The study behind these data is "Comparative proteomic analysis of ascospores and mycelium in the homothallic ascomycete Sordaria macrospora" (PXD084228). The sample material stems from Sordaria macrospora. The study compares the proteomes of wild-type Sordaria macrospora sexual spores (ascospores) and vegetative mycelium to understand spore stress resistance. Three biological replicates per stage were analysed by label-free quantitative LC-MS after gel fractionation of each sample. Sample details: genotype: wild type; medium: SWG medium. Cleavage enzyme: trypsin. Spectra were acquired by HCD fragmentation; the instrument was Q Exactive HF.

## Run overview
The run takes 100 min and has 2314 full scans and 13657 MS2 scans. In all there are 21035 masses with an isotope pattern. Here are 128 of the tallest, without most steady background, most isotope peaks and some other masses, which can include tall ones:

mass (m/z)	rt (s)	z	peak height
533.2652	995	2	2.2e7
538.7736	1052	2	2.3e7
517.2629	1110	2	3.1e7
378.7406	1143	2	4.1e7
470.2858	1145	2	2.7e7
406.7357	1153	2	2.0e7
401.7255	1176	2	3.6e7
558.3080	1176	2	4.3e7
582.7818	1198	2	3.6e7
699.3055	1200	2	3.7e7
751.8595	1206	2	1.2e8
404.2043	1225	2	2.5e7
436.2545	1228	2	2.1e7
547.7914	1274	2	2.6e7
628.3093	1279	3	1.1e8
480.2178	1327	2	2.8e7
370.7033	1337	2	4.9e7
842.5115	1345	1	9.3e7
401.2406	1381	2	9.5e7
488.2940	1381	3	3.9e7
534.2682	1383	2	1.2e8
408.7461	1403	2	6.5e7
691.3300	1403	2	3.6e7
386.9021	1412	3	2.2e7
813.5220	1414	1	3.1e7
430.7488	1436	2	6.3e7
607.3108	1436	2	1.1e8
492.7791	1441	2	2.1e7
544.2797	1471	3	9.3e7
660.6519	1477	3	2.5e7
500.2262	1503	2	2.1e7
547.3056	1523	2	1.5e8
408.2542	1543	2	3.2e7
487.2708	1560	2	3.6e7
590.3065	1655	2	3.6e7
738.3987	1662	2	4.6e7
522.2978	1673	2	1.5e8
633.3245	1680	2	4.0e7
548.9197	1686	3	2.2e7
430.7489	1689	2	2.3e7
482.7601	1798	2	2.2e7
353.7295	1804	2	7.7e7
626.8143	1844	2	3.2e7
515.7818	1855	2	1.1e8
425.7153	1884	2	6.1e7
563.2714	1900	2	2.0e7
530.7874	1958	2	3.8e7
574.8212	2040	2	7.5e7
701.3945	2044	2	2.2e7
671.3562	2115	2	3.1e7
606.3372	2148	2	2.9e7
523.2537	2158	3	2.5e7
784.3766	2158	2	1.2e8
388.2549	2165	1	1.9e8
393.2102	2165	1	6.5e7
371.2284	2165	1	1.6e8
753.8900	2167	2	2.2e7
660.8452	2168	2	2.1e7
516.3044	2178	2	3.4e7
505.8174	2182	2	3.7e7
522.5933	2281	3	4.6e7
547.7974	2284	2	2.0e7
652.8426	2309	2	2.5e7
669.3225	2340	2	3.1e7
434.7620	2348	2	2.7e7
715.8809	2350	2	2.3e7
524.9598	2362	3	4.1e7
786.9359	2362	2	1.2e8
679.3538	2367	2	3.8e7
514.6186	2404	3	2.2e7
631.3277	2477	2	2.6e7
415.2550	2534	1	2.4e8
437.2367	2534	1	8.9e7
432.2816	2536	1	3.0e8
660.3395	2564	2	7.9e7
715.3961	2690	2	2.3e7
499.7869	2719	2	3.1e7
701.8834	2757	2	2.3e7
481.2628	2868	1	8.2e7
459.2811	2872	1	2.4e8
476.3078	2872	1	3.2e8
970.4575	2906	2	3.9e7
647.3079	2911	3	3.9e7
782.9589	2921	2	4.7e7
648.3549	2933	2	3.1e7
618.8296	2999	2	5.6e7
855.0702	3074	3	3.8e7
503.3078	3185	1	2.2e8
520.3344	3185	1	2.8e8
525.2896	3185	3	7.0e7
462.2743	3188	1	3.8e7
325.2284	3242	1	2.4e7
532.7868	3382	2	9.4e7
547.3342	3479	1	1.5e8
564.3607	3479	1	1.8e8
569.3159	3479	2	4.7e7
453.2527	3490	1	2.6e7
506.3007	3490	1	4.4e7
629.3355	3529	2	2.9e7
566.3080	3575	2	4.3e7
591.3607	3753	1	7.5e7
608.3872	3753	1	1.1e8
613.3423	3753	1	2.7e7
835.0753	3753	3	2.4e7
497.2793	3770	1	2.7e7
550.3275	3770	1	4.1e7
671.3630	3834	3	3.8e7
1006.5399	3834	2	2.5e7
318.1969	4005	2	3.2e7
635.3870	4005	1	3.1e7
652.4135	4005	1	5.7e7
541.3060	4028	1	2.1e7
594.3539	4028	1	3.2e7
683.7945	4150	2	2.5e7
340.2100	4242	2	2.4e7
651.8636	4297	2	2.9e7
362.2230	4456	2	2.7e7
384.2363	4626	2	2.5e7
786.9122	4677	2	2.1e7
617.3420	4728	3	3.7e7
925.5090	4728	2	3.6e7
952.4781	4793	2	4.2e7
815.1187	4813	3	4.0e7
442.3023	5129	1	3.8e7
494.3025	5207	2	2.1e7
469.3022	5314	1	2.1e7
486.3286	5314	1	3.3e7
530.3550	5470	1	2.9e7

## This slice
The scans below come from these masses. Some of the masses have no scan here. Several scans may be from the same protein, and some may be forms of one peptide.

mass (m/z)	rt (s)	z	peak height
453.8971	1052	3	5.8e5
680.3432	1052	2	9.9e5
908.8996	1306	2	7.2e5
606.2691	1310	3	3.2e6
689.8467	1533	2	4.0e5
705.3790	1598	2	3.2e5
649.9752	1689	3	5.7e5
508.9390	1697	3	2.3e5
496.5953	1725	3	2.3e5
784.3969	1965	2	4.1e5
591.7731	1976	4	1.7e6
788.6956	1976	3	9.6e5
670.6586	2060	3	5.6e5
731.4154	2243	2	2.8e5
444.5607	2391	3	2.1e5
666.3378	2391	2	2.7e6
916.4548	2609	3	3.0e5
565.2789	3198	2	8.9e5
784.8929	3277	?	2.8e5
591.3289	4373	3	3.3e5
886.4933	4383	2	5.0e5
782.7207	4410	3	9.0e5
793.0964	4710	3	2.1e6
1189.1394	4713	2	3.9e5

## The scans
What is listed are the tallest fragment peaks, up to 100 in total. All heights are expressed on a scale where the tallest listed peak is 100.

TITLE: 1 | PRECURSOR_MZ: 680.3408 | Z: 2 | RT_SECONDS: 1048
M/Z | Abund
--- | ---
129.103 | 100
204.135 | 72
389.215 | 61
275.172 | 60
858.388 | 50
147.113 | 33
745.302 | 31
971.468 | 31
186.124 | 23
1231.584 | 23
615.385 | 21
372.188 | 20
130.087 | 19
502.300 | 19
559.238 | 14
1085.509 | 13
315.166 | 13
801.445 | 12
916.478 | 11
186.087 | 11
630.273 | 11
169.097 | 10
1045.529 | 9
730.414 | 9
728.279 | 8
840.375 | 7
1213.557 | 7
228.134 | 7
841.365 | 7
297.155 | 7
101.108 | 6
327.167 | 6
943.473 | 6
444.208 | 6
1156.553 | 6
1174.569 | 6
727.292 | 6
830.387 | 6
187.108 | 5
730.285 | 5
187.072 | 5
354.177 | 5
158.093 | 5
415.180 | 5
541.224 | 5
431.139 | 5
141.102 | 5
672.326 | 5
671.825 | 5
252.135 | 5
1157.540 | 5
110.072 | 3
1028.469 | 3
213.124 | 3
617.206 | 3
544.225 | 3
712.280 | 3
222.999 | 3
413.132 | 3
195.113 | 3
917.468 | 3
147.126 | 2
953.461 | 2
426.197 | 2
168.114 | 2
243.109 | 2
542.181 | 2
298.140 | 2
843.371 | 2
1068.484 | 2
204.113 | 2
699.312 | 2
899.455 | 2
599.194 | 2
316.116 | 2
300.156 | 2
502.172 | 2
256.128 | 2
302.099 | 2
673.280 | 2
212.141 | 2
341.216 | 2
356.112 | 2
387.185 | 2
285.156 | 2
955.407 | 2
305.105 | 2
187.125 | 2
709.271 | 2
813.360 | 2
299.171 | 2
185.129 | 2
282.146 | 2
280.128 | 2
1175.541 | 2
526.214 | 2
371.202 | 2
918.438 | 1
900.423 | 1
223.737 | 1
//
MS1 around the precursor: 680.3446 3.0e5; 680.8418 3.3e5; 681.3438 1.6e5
Peptide call: KGEEDADLINAGK
Certainty: 99%
Ion assignments: 101.108 (a1) | 129.103 (y1-H2O) | 130.087 (y1-NH3) | 147.113 (y1) | 158.093 (int. NA-CO) | 168.114 (b2-H2O) | 169.097 (b2-NH3) | 186.087 (int. NA) | 186.124 (b2) | 187.072 (int. GE) | 187.108 (y2-NH3) | 187.125 (b2 isotope) | 204.135 (y2) | 228.134 (int. IN) | 243.109 (int. NAG) | 275.172 (y3) | 297.155 (b3-H2O) | 298.140 (b3-NH3) | 299.171 (int. INA) | 300.156 (int. ADL) | 302.099 (int. DAD) | 315.166 (b3) | 316.116 (int. GEE) | 371.202 (y4-H2O) | 372.188 (y4-NH3) | 389.215 (y4) | 415.180 (int. DADL) | 426.197 (b4-H2O) | 431.139 (int. GEED) | 444.208 (b4) | 502.300 (y5) | 541.224 (b5-H2O) | 559.238 (b5) | 615.385 (y6) | 630.273 (b6) | 671.825 (prec-NH3++) | 672.326 (prec-NH3++ isotope) | 727.292 (b7-H2O) | 728.279 (b7-NH3) | 730.414 (y7) | 745.302 (b7) | 801.445 (y8) | 830.387 (a8) | 840.375 (b8-H2O) | 841.365 (b8-NH3) | 858.388 (b8) | 899.455 (y9-NH3) | 916.478 (y9) | 943.473 (a9) | 953.461 (b9-H2O) | 971.468 (b9) | 1045.529 (y10) | 1068.484 (b10-NH3) | 1085.509 (b10) | 1156.553 (b11) | 1157.540 (y11-NH3) | 1174.569 (y11) | 1213.557 (b12) | 1231.584 (y12)

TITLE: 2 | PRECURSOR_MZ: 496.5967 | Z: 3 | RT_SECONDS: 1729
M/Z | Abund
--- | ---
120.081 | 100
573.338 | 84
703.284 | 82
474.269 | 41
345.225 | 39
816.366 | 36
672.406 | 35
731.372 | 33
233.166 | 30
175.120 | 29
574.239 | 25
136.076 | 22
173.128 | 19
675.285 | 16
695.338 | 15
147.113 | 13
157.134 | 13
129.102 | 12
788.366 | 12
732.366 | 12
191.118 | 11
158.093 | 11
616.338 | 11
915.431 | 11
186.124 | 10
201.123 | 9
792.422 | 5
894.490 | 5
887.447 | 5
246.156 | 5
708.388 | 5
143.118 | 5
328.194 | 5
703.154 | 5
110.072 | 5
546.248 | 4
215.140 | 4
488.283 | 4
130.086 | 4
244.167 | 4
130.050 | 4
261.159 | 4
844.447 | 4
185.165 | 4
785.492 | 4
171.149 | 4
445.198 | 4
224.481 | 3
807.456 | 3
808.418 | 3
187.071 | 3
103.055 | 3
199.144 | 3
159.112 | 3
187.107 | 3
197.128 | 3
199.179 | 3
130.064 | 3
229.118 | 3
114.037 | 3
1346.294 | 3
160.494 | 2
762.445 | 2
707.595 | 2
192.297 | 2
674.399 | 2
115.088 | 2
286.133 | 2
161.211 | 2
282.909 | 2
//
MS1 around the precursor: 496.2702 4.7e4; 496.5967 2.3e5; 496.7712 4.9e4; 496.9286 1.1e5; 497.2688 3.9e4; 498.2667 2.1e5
Peptide call: RC(cam)AGEELVVEGLR
Certainty: 99%
Ion assignments: 158.093 (y1-NH3) | 171.149 (int. VV-CO) | 175.120 (y1) | 187.071 (int. GE) | 199.144 (int. VV) | 201.123 (int. VE-CO) | 229.118 (int. VE) | 328.194 (y3-NH3) | 345.225 (y3) | 445.198 (b4) | 474.269 (y4) | 546.248 (a5) | 573.338 (y5) | 574.239 (b5) | 672.406 (y6) | 675.285 (a6) | 703.284 (b6) | 785.492 (y7) | 816.366 (b7) | 887.447 (a8) | 915.431 (b8)

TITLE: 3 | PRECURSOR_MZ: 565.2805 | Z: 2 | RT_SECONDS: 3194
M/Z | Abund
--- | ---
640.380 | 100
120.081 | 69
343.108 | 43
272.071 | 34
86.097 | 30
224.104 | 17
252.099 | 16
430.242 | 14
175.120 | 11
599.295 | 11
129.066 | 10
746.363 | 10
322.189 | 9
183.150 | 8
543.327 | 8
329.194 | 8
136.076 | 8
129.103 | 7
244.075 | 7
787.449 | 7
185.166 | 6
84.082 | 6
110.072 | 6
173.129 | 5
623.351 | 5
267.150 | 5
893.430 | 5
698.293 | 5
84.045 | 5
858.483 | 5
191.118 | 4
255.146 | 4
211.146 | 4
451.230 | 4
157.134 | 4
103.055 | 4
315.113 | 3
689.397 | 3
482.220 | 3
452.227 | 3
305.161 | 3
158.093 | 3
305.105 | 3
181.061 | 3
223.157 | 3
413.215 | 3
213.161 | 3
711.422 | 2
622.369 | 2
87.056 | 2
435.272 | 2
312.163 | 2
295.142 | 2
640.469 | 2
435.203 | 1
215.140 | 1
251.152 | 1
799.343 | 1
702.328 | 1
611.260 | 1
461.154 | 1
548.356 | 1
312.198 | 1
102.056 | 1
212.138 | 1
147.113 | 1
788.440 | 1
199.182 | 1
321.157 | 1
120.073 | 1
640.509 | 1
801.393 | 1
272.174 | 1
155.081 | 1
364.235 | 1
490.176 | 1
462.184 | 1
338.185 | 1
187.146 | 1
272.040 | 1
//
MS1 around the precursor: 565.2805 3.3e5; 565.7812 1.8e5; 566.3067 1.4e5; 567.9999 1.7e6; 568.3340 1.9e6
Peptide call: (pyro)-QC(cam)AFPLTGPR
Certainty: 99%
Ion assignments: 84.045 (a1) | 86.097 (imm. L/I) | 120.081 (imm. F) | 155.081 (int. GP) | 158.093 (y1-NH3) | 175.120 (y1) | 183.150 (int. PL-CO) | 187.146 (int. LT-CO) | 211.146 (int. PL) | 215.140 (int. LT) | 244.075 (a2) | 255.146 (y2-NH3) | 272.071 (b2) | 272.174 (y2) | 315.113 (a3) | 329.194 (y3) | 343.108 (b3) | 413.215 (y4-NH3) | 430.242 (y4) | 462.184 (a4) | 490.176 (b4) | 543.327 (y5) | 622.369 (y6-H2O) | 623.351 (y6-NH3) | 640.380 (y6) | 787.449 (y7) | 858.483 (y8)

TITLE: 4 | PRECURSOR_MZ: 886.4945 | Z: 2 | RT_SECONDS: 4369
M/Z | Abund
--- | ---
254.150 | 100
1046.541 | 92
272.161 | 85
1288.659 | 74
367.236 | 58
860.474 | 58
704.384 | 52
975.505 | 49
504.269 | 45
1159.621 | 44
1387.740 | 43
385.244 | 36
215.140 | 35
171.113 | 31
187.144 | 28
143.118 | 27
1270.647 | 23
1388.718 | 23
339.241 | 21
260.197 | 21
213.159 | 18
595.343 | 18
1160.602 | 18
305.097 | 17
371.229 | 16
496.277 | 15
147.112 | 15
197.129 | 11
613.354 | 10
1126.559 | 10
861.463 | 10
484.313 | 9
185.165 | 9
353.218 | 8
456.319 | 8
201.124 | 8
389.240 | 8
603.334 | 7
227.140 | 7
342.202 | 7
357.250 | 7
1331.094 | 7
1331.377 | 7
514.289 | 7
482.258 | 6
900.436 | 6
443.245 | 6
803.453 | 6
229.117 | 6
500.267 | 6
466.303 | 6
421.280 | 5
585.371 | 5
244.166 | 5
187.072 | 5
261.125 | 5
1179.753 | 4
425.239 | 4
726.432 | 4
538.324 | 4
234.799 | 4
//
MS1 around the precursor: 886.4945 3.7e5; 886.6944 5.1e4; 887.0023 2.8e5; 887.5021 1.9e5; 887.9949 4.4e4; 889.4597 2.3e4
Peptide call: GLTLVEIADGVTVDEIK
Certainty: 99%
Ion assignments: 143.118 (a2) | 147.112 (y1) | 171.113 (b2) | 185.165 (int. LV-CO) | 187.072 (int. AD) | 187.144 (int. LT-CO) | 197.129 (int. LT-H2O) | 201.124 (int. VT) | 213.159 (int. LV) | 215.140 (int. LT) | 229.117 (int. VE) | 244.166 (a3) | 254.150 (b3-H2O) | 260.197 (y2) | 272.161 (b3) | 342.202 (int. LVE) | 357.250 (a4) | 367.236 (b4-H2O) | 371.229 (y3-H2O) | 385.244 (b4) | 389.240 (y3) | 456.319 (a5) | 466.303 (b5-H2O) | 484.313 (b5) | 504.269 (y4) | 595.343 (b6-H2O) | 603.334 (y5) | 613.354 (b6) | 704.384 (y6) | 726.432 (b7) | 803.453 (y7) | 860.474 (y8) | 975.505 (y9) | 1046.541 (y10) | 1159.621 (y11) | 1270.647 (y12-H2O) | 1288.659 (y12) | 1387.740 (y13)

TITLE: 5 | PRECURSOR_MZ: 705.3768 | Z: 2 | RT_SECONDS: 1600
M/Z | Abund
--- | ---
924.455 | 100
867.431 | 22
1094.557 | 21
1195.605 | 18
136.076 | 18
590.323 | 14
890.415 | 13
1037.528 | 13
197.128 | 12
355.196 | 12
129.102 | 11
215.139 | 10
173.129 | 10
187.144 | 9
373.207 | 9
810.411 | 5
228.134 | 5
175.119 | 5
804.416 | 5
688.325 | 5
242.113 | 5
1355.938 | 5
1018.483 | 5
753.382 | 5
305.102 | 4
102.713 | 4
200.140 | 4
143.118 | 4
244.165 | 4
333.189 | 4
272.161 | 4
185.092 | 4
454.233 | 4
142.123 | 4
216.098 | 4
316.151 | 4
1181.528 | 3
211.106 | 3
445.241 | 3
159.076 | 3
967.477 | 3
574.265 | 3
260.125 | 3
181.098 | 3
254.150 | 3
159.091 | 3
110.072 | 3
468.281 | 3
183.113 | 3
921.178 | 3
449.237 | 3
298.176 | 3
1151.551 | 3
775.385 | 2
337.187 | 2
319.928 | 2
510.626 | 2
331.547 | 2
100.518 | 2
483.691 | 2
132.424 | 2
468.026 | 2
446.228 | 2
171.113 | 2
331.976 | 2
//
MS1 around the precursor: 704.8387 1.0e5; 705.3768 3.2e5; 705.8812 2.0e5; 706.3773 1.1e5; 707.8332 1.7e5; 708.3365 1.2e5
Peptide call: ITTGIGGGYGTVASR
Certainty: 99%
Ion assignments: 136.076 (imm. Y) | 143.118 (int. GI-CO) | 159.076 (int. TG) | 171.113 (int. GI) | 175.119 (y1) | 187.144 (a2) | 197.128 (b2-H2O) | 215.139 (b2) | 228.134 (int. GIG) | 242.113 (int. TTG-H2O) | 254.150 (int. TGI-H2O) | 260.125 (int. TTG) | 272.161 (int. TGI) | 298.176 (b3-H2O) | 333.189 (y3) | 355.196 (b4-H2O) | 373.207 (b4) | 468.281 (b5-H2O) | 590.323 (y6) | 753.382 (y7) | 810.411 (y8) | 867.431 (y9) | 924.455 (y10) | 1037.528 (y11) | 1094.557 (y12) | 1195.605 (y13)

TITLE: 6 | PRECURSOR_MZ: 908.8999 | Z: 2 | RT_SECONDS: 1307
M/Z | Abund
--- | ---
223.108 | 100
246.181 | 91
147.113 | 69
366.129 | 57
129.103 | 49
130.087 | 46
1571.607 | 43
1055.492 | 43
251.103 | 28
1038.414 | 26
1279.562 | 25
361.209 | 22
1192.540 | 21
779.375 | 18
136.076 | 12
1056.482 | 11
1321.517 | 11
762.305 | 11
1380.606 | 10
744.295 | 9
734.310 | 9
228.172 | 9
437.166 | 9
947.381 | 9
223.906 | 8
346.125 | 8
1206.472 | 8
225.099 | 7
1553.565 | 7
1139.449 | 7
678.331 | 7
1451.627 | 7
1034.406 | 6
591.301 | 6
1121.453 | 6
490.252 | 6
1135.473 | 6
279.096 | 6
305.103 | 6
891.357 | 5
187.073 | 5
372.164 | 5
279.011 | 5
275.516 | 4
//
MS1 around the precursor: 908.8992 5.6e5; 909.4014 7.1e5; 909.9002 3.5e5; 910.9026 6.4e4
Peptide call: SYDATSHFETSTEDVK
Certainty: 99%
Ion assignments: 129.103 (y1-H2O) | 130.087 (y1-NH3) | 136.076 (imm. Y) | 147.113 (y1) | 187.073 (int. DA) | 223.108 (a2) | 225.099 (int. SH) | 228.172 (y2-H2O) | 246.181 (y2) | 251.103 (b2) | 279.096 (int. YD) | 346.125 (int. TED) | 361.209 (y3) | 366.129 (b3) | 372.164 (int. SHF) | 437.166 (b4) | 490.252 (y4) | 591.301 (y5) | 678.331 (y6) | 734.310 (a7) | 744.295 (b7-H2O) | 762.305 (b7) | 779.375 (y7) | 891.357 (b8-H2O) | 1038.414 (b9) | 1055.492 (y9) | 1121.453 (b10-H2O) | 1139.449 (b10) | 1192.540 (y10) | 1279.562 (y11) | 1380.606 (y12) | 1571.607 (b14)

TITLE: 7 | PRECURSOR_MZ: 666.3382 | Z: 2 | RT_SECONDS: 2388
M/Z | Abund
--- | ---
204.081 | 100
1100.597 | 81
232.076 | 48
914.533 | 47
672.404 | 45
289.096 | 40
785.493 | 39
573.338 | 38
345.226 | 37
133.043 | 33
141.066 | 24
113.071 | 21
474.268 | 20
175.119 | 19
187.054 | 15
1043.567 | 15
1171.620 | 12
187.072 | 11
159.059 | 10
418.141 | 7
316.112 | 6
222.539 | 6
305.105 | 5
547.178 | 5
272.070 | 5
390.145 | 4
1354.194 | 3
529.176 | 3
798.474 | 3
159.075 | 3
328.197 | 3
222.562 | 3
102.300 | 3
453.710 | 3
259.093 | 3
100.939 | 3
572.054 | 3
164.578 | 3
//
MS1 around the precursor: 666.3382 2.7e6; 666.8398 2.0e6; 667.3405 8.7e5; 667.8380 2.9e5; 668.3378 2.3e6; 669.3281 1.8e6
Compared with scan 2, the neutral mass is about 156.11 Da lighter. The peaks in common include that scan's y1, y3, y4, y5, y6 and y7. Shifted by that mass: scan 2's b4 to 289.096 (b3 here), b5 to 418.141 (b4 here), b6 to 547.178 (b5 here).
Peptide call: C(cam)AGEELVVEGLR
Certainty: 99%
Ion assignments: 133.043 (a1) | 175.119 (y1) | 187.072 (int. GE) | 204.081 (a2) | 232.076 (b2) | 259.093 (int. EE) | 289.096 (b3) | 316.112 (int. GEE) | 328.197 (y3-NH3) | 345.226 (y3) | 390.145 (a4) | 418.141 (b4) | 474.268 (y4) | 529.176 (b5-H2O) | 547.178 (b5) | 573.338 (y5) | 672.404 (y6) | 785.493 (y7) | 914.533 (y8) | 1043.567 (y9) | 1100.597 (y10) | 1171.620 (y11)

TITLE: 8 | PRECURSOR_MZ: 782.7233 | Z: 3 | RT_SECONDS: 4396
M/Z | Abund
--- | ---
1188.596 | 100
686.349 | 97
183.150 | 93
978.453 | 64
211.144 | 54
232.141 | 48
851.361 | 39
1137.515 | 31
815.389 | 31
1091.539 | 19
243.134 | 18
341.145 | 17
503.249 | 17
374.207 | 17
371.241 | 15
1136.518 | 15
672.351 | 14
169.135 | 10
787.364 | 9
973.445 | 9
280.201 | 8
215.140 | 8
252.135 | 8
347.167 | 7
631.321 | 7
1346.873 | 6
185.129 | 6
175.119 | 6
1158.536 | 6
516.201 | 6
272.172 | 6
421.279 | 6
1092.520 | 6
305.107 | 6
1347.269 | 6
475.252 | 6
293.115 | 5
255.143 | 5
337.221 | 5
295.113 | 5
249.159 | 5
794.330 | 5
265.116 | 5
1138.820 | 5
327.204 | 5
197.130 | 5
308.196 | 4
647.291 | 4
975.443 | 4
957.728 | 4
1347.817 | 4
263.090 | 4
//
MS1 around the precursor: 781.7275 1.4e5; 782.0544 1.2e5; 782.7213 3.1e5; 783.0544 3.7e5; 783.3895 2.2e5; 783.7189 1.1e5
Peptide call: IEEQFM(ox)GPPIPLYEPLEDGR
Certainty: 99%
Ion assignments: 175.119 (y1) | 183.150 (int. PI-CO) | 211.144 (int. PI) | 215.140 (a2) | 232.141 (y2) | 243.134 (b2) | 252.135 (int. GPP) | 265.116 (int. YE-CO) | 293.115 (int. YE) | 295.113 (int. FM(ox)) | 308.196 (int. PPI) | 347.167 (y3) | 374.207 (int. PLY) | 421.279 (int. PIPL) | 503.249 (int. PLYE) | 686.349 (y6) | 787.364 (b7-CH4SO) | 794.330 (b6) | 815.389 (y7) | 851.361 (b7) | 978.453 (y8) | 1091.539 (y9) | 1158.536 (b10) | 1188.596 (y10)

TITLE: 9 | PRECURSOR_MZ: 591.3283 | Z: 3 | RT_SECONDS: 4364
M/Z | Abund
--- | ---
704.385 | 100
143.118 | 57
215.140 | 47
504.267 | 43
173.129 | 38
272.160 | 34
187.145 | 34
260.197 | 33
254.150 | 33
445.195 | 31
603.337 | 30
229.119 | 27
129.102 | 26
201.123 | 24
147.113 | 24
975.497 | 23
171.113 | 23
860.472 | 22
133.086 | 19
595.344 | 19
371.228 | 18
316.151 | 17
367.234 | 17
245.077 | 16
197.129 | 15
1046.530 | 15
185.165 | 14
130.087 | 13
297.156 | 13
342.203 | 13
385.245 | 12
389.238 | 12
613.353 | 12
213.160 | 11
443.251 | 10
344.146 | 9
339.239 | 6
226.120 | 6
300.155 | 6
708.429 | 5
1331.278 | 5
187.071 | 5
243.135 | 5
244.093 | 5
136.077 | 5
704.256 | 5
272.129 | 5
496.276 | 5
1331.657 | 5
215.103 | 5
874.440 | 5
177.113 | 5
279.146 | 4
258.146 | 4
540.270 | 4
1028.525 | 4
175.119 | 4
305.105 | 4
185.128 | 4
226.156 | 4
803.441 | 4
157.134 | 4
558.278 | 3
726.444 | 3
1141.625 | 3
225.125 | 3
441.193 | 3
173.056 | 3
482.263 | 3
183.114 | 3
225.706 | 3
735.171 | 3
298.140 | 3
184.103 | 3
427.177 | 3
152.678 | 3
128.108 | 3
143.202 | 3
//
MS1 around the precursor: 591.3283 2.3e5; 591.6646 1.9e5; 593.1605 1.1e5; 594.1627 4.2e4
The same neutral mass as scan 4, at another charge and at about the same time. Shared peaks include that scan's y3, y4, y5, y6, y7, y8, y9 and y10.
Peptide call: GLTLVEIADGVTVDEIK
Certainty: 99%
Ion assignments: 129.102 (y1-H2O) | 130.087 (y1-NH3) | 143.118 (a2) | 147.113 (y1) | 157.134 (int. IA-CO) | 171.113 (b2) | 173.056 (int. DG) | 173.129 (int. VT-CO) | 183.114 (int. VT-H2O) | 185.128 (int. IA) | 185.165 (int. LV-CO) | 187.071 (int. AD) | 187.145 (int. LT-CO) | 197.129 (int. LT-H2O) | 201.123 (int. VT) | 213.160 (int. LV) | 215.103 (int. VD) | 215.140 (int. LT) | 225.125 (int. EI-H2O) | 229.119 (int. VE) | 243.135 (int. EI) | 244.093 (int. ADG) | 245.077 (int. DE) | 254.150 (b3-H2O) | 258.146 (int. GVT) | 260.197 (y2) | 272.160 (b3) | 298.140 (int. TVD-H2O) | 300.155 (int. IAD) | 316.151 (int. TVD) | 342.203 (int. LVE) | 344.146 (int. VDE) | 367.234 (b4-H2O) | 371.228 (y3-H2O) | 385.245 (b4) | 389.238 (y3) | 443.251 (int. TLVE) | 445.195 (int. TVDE) | 504.267 (y4) | 595.344 (b6-H2O) | 603.337 (y5) | 613.353 (b6) | 704.385 (y6) | 708.429 (b7-H2O) | 726.444 (b7) | 803.441 (y7) | 860.472 (y8) | 975.497 (y9) | 1028.525 (y10-H2O) | 1046.530 (y10) | 1141.625 (y11-H2O)

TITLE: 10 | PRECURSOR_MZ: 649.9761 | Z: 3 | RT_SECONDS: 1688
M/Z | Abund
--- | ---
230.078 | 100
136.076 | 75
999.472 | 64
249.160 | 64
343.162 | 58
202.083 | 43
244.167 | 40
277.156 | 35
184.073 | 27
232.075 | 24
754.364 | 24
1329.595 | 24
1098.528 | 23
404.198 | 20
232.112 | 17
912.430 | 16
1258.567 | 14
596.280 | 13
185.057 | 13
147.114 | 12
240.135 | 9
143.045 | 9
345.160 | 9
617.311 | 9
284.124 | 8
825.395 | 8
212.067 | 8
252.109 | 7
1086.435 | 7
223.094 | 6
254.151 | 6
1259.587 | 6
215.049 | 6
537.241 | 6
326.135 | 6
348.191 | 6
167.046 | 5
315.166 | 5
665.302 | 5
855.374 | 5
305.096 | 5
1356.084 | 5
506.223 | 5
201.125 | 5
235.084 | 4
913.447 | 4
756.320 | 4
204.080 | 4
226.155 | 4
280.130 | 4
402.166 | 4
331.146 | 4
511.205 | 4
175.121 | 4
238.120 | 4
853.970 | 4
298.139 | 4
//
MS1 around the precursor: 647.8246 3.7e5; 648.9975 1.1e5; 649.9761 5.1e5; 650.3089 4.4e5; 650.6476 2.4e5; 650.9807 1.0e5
Peptide call: NDIYIAC(cam)VSSAHNVC(cam)PK
Certainty: 99%
Ion assignments: 136.076 (imm. Y) | 147.114 (y1) | 202.083 (a2) | 204.080 (int. AC(cam)-CO) | 212.067 (b2-H2O) | 226.155 (y2-H2O) | 230.078 (b2) | 232.075 (int. AC(cam)) | 244.167 (y2) | 249.160 (int. IY-CO) | 252.109 (int. HN) | 277.156 (int. IY) | 315.166 (a3) | 326.135 (b3-NH3) | 331.146 (int. AC(cam)V) | 343.162 (b3) | 345.160 (int. IAC(cam)) | 348.191 (int. YIA) | 404.198 (y3) | 506.223 (b4) | 511.205 (int. HNVC(cam)) | 617.311 (y5) | 665.302 (y12++) | 754.364 (y6) | 825.395 (y7) | 912.430 (y8) | 999.472 (y9) | 1098.528 (y10) | 1258.567 (y11) | 1329.595 (y12)

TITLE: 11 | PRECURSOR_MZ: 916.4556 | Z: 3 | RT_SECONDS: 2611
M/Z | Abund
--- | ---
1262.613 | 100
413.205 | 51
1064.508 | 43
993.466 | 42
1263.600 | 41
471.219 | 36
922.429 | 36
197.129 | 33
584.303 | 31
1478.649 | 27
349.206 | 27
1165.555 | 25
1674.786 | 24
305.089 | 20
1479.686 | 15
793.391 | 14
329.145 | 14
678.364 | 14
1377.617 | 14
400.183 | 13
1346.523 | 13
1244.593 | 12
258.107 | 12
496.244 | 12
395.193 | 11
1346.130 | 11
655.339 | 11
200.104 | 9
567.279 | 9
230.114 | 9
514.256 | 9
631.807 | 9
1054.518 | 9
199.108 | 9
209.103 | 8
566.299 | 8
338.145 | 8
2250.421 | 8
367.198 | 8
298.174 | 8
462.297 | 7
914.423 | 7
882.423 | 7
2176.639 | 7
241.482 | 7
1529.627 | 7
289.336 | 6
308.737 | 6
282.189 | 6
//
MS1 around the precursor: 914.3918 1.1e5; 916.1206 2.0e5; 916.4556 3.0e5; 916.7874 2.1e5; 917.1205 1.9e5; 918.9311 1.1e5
Peptide call: AAQEALASTGATPVTDPTAAEDSELTTK selected as M+1
Certainty: 99%
Ion assignments: 197.129 (int. PV) | 199.108 (int. TP) | 200.104 (int. AQ) | 230.114 (int. TGA) | 258.107 (int. QE) | 298.174 (int. TPV) | 329.145 (int. AQE) | 349.206 (y3) | 400.183 (b4) | 413.205 (int. PVTD) | 462.297 (y4) | 471.219 (b5) | 566.299 (b6-H2O) | 567.279 (b6-NH3) | 584.303 (b6) | 631.807 (y12++) | 655.339 (b7) | 678.364 (y6) | 793.391 (y7) | 882.423 (b10-H2O) | 922.429 (y8) | 993.466 (y9) | 1054.518 (b12-H2O) | 1064.508 (y10) | 1165.555 (y11) | 1244.593 (y12-H2O) | 1262.613 (y12) | 1377.617 (y13) | 1674.786 (y16)

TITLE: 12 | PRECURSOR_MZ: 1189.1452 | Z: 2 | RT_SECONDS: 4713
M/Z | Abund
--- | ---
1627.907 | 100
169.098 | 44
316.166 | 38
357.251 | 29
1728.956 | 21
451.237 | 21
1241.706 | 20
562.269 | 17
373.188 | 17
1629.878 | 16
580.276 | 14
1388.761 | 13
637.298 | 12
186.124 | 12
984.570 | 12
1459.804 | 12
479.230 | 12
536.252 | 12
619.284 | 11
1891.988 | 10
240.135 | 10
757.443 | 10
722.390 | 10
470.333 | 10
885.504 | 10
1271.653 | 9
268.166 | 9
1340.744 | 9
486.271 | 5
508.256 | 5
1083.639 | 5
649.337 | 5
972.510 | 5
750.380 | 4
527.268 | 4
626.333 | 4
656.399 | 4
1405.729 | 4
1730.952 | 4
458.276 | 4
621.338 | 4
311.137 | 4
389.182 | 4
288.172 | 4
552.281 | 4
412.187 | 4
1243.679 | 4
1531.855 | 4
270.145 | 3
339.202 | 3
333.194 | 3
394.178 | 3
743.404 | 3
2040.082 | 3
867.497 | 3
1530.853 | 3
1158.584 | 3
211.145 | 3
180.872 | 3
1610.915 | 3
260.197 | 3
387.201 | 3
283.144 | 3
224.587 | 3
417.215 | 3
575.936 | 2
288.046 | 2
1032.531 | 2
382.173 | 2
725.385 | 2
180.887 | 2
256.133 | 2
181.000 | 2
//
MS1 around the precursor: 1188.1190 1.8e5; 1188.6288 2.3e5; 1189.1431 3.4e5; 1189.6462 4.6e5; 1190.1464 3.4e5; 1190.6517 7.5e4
Peptide call: GIPAFYTPAAFGTVVQTGELPLK
Certainty: 99%
Ion assignments: 169.098 (int. PA) | 211.145 (int. IP) | 240.135 (int. PAA) | 260.197 (y2) | 268.166 (b3) | 270.145 (int. TPA) | 283.144 (int. FY-CO) | 311.137 (int. FY) | 316.166 (int. PAF) | 339.202 (b4) | 357.251 (y3) | 382.173 (int. AFY) | 387.201 (int. PAAF) | 394.178 (int. FYT-H2O) | 412.187 (int. FYT) | 458.276 (a5) | 470.333 (y4) | 479.230 (int. PAFY) | 486.271 (b5) | 580.276 (int. PAFYT) | 621.338 (a6) | 649.337 (b6) | 656.399 (y6) | 722.390 (a7) | 750.380 (b7) | 757.443 (y7) | 867.497 (y8-H2O) | 885.504 (y8) | 984.570 (y9) | 1083.639 (y10) | 1241.706 (y12) | 1388.761 (y13) | 1459.804 (y14) | 1530.853 (y15) | 1531.855 (y15 isotope) | 1627.907 (y16) | 1728.956 (y17) | 1891.988 (y18)

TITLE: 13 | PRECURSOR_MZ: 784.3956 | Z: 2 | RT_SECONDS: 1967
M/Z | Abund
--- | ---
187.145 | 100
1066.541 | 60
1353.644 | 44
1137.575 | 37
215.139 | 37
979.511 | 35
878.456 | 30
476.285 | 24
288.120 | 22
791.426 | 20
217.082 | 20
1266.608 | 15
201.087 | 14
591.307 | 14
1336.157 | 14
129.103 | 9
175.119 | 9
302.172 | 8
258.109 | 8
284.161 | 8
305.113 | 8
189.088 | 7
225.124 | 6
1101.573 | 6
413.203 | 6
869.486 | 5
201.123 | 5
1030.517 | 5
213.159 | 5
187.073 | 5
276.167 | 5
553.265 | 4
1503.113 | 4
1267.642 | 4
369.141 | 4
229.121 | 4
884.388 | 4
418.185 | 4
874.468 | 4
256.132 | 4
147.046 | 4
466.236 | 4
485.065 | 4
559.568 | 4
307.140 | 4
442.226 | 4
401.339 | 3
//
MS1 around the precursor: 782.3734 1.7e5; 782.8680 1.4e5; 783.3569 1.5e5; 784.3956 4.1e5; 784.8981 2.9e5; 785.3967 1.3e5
Peptide call: TLSEASTSSLDSITR
Certainty: 99%
Ion assignments: 175.119 (y1) | 187.145 (a2) | 189.088 (int. ST) | 201.087 (int. EA) | 201.123 (int. LS) | 215.139 (b2) | 217.082 (int. SE) | 276.167 (y2) | 284.161 (b3-H2O) | 288.120 (int. SEA) | 302.172 (b3) | 413.203 (b4-H2O) | 476.285 (y4) | 591.307 (y5) | 791.426 (y7) | 878.456 (y8) | 979.511 (y9) | 1066.541 (y10) | 1137.575 (y11) | 1266.608 (y12) | 1353.644 (y13)

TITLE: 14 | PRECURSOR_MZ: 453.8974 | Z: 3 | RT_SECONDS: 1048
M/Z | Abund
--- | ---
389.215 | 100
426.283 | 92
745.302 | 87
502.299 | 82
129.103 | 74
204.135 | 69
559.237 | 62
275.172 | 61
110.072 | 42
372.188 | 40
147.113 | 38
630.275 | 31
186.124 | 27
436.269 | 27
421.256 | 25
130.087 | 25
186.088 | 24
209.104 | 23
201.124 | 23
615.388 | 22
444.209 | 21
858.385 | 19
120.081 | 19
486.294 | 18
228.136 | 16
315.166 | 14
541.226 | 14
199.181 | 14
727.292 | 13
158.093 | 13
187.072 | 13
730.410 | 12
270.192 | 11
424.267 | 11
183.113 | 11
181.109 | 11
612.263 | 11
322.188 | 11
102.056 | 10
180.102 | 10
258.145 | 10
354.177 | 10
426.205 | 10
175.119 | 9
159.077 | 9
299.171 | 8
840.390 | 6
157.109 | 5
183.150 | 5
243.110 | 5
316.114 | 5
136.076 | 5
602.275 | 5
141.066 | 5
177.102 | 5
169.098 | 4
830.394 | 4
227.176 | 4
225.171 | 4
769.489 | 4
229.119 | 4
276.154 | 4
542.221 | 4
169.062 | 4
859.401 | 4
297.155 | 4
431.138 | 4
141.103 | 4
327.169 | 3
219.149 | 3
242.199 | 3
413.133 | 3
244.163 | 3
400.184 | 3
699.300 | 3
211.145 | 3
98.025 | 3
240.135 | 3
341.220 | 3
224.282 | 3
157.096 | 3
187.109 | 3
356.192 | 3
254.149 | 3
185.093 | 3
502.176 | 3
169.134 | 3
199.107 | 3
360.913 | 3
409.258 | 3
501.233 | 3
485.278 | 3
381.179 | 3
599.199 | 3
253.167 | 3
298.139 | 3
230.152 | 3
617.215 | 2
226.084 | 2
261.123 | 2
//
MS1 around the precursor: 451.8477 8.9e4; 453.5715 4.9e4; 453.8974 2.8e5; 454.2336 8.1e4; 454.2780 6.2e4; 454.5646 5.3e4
Same neutral mass as scan 1, at another charge and at about the same time. Shared peaks include scan 1's b8, y1, y2, y3, y4, y5, y6 and y7.
Peptide call: KGEEDADLINAGK
Certainty: 99%
Ion assignments: 102.056 (imm. E) | 129.103 (y1-H2O) | 130.087 (y1-NH3) | 147.113 (y1) | 158.093 (int. NA-CO) | 159.077 (int. GE-CO) | 169.062 (int. GE-H2O) | 169.098 (b2-NH3) | 186.088 (int. NA) | 186.124 (b2) | 187.072 (int. GE) | 187.109 (y2-NH3) | 199.181 (int. LI-CO) | 201.124 (int. DL-CO) | 204.135 (y2) | 227.176 (int. LI) | 228.136 (int. IN) | 229.119 (int. DL) | 243.110 (int. NAG) | 258.145 (y3-NH3) | 275.172 (y3) | 297.155 (b3-H2O) | 298.139 (b3-NH3) | 299.171 (int. INA) | 315.166 (b3) | 316.114 (int. GEE) | 341.220 (int. LIN) | 356.192 (int. INAG) | 372.188 (y4-NH3) | 389.215 (y4) | 431.138 (int. GEED) | 444.209 (b4) | 485.278 (y5-NH3) | 502.299 (y5) | 541.226 (b5-H2O) | 559.237 (b5) | 602.275 (a6) | 612.263 (b6-H2O) | 615.388 (y6) | 630.275 (b6) | 727.292 (b7-H2O) | 730.410 (y7) | 745.302 (b7) | 830.394 (a8) | 858.385 (b8)
Looks chimeric with: HAIVPLEK, charge 2, m/z 453.78; its peaks: 209.104 (b2) | 276.154 (y2) | 322.188 (b3) | 421.256 (b4) | 486.294 (y4) | 769.489 (y7)

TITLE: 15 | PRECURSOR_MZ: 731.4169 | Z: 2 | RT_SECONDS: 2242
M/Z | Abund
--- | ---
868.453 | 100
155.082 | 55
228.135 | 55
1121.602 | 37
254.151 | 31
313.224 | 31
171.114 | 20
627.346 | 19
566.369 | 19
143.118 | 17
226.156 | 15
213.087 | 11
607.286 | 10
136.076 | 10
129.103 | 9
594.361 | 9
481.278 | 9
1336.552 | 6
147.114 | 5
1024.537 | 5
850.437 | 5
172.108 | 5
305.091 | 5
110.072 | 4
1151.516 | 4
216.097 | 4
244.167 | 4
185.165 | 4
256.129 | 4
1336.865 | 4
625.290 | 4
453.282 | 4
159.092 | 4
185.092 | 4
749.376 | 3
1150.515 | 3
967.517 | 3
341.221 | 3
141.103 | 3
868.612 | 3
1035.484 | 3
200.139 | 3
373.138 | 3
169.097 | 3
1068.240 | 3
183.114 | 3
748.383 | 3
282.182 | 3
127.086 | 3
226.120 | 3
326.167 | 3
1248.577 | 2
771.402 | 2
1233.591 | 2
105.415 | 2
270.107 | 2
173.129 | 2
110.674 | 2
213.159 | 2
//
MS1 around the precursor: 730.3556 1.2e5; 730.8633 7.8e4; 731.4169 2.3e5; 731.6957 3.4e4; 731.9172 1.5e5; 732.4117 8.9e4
Peptide call: LGGLPGVPGSPAGGTPK
Certainty: 90%
Ion assignments: 127.086 (int. PG-CO) | 129.103 (y1-H2O) | 141.103 (int. PA-CO) | 143.118 (a2) | 147.114 (y1) | 155.082 (int. PG) | 169.097 (int. PA) | 171.114 (b2) | 185.092 (int. SP) | 200.139 (a3) | 216.097 (int. GGT) | 226.120 (int. PAG) | 226.156 (y2-H2O) | 228.135 (b3) | 244.167 (y2) | 254.151 (int. PGV) | 256.129 (int. SPA) | 313.224 (a4) | 341.221 (b4) | 566.369 (a7) | 594.361 (b7) | 627.346 (y7) | 771.402 (y9) | 850.437 (y10-H2O) | 868.453 (y10) | 967.517 (y11) | 1024.537 (y12) | 1121.602 (y13)

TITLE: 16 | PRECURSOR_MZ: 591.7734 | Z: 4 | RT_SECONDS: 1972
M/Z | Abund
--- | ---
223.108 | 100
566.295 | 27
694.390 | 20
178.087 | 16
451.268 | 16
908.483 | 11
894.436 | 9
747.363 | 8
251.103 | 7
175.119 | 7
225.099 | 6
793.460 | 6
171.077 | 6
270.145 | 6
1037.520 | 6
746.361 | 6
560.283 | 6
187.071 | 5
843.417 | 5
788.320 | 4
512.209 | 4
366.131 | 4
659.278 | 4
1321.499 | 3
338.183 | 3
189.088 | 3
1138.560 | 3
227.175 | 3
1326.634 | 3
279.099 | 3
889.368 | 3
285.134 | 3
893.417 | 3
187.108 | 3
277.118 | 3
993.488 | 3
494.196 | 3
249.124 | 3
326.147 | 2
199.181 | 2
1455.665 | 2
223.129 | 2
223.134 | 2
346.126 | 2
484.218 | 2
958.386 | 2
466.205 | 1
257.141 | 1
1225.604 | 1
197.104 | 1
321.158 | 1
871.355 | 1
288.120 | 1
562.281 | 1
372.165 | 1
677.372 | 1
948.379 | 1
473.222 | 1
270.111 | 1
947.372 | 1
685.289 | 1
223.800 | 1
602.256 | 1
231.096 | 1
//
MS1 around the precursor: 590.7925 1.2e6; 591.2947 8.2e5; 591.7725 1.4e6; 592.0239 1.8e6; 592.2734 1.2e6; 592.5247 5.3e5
Relative to scan 6, the neutral mass is about 547.28 Da heavier. Recurring here: scan 6's b2 and b3. Moved by the same mass: scan 6's y1 to 694.390 (y5 here), y2 to 793.460 (y6 here), y3 to 908.483 (y7 here), y4 to 1037.520 (y8 here), y6 to 1225.604 (y10 here).
Peptide call: SYDATSHFETSTEDVKDIYR
Certainty: 99%
Ion assignments: 171.077 (int. TS-H2O) | 175.119 (y1) | 187.071 (int. DA) | 189.088 (int. TS) | 197.104 (int. SH-CO) | 223.108 (a2) | 225.099 (int. SH) | 231.096 (int. ET) | 249.124 (int. FE-CO) | 251.103 (b2) | 257.141 (int. HF-CO) | 277.118 (int. FE) | 279.099 (int. YD) | 285.134 (int. HF) | 288.120 (int. DAT) | 321.158 (y2-NH3) | 326.147 (int. TSH) | 338.183 (y2) | 346.126 (int. TED) | 366.131 (b3) | 372.165 (int. SHF) | 451.268 (y3) | 566.295 (y4) | 694.390 (y5) | 793.460 (y6) | 908.483 (y7) | 1037.520 (y8) | 1225.604 (y10)

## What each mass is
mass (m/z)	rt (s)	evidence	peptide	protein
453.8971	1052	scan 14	KGEEDADLINAGK	Succinyl-CoA:3-ketoacid-coenzyme A transferase (A0A8S8ZW97)
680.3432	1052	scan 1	KGEEDADLINAGK	Succinyl-CoA:3-ketoacid-coenzyme A transferase (A0A8S8ZW97)
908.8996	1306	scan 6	SYDATSHFETSTEDVK	Rab GDP dissociation inhibitor (A0A8S9A132)
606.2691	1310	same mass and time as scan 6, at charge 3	SYDATSHFETSTEDVK	Rab GDP dissociation inhibitor (A0A8S9A132)
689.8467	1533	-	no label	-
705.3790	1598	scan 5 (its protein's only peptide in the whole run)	ITTGIGGGYGTVASR	3-hydroxyisobutyryl-coenzyme A hydrolase (A0A8S9A2F4) (rests on one peptide)
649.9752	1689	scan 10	NDIYIAC(cam)VSSAHNVC(cam)PK	Rab GDP dissociation inhibitor (A0A8S9A132)
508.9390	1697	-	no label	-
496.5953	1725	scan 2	RC(cam)AGEELVVEGLR	Rab GDP dissociation inhibitor (A0A8S9A132)
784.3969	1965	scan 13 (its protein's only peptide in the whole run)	TLSEASTSSLDSITR	Dynactin subunit (A0A8S9A536) (rests on one peptide)
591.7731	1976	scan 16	SYDATSHFETSTEDVKDIYR	Rab GDP dissociation inhibitor (A0A8S9A132)
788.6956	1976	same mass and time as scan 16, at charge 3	SYDATSHFETSTEDVKDIYR	Rab GDP dissociation inhibitor (A0A8S9A132)
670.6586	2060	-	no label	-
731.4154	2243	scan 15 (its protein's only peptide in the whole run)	LGGLPGVPGSPAGGTPK	mitogen-activated protein kinase kinase (A0A8S8ZUP6) (rests on one peptide)
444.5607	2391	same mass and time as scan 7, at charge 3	C(cam)AGEELVVEGLR	Rab GDP dissociation inhibitor (A0A8S9A132)
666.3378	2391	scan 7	C(cam)AGEELVVEGLR	Rab GDP dissociation inhibitor (A0A8S9A132)
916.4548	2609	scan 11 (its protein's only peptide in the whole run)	AAQEALASTGATPVTDPTAAEDSELTTK selected as M+1	Dynactin subunit (A0A8S9A536) (rests on one peptide)
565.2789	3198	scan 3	(pyro)-QC(cam)AFPLTGPR	Succinyl-CoA:3-ketoacid-coenzyme A transferase (A0A8S8ZW97)
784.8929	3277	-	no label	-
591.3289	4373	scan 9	GLTLVEIADGVTVDEIK	Succinyl-CoA:3-ketoacid-coenzyme A transferase (A0A8S8ZW97)
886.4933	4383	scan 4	GLTLVEIADGVTVDEIK	Succinyl-CoA:3-ketoacid-coenzyme A transferase (A0A8S8ZW97)
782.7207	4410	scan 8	IEEQFM(ox)GPPIPLYEPLEDGR	Rab GDP dissociation inhibitor (A0A8S9A132)
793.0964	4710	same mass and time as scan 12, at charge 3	GIPAFYTPAAFGTVVQTGELPLK	Succinyl-CoA:3-ketoacid-coenzyme A transferase (A0A8S8ZW97)
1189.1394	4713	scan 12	GIPAFYTPAAFGTVVQTGELPLK	Succinyl-CoA:3-ketoacid-coenzyme A transferase (A0A8S8ZW97)

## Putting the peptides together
- Scans 1, 3, 4, 9, 12 and 14: 4 peptides of Succinyl-CoA:3-ketoacid-coenzyme A transferase (SMACR_05910, A0A8S8ZW97). These scans cover residues 148-170, 356-368, 455-464 and 483-499 of its 516 residues.
- Scans 2, 6, 7, 8, 10 and 16: 6 peptides of Rab GDP dissociation inhibitor (SMACR_01701, A0A8S9A132). These scans cover residues 350-366, 397-416 and 425-457 of its 465 residues.
- Scans 11 and 13: 2 peptides of Dynactin subunit (SMACR_01640, A0A8S9A536). These scans cover residues 270-284 and 305-332 of its 431 residues.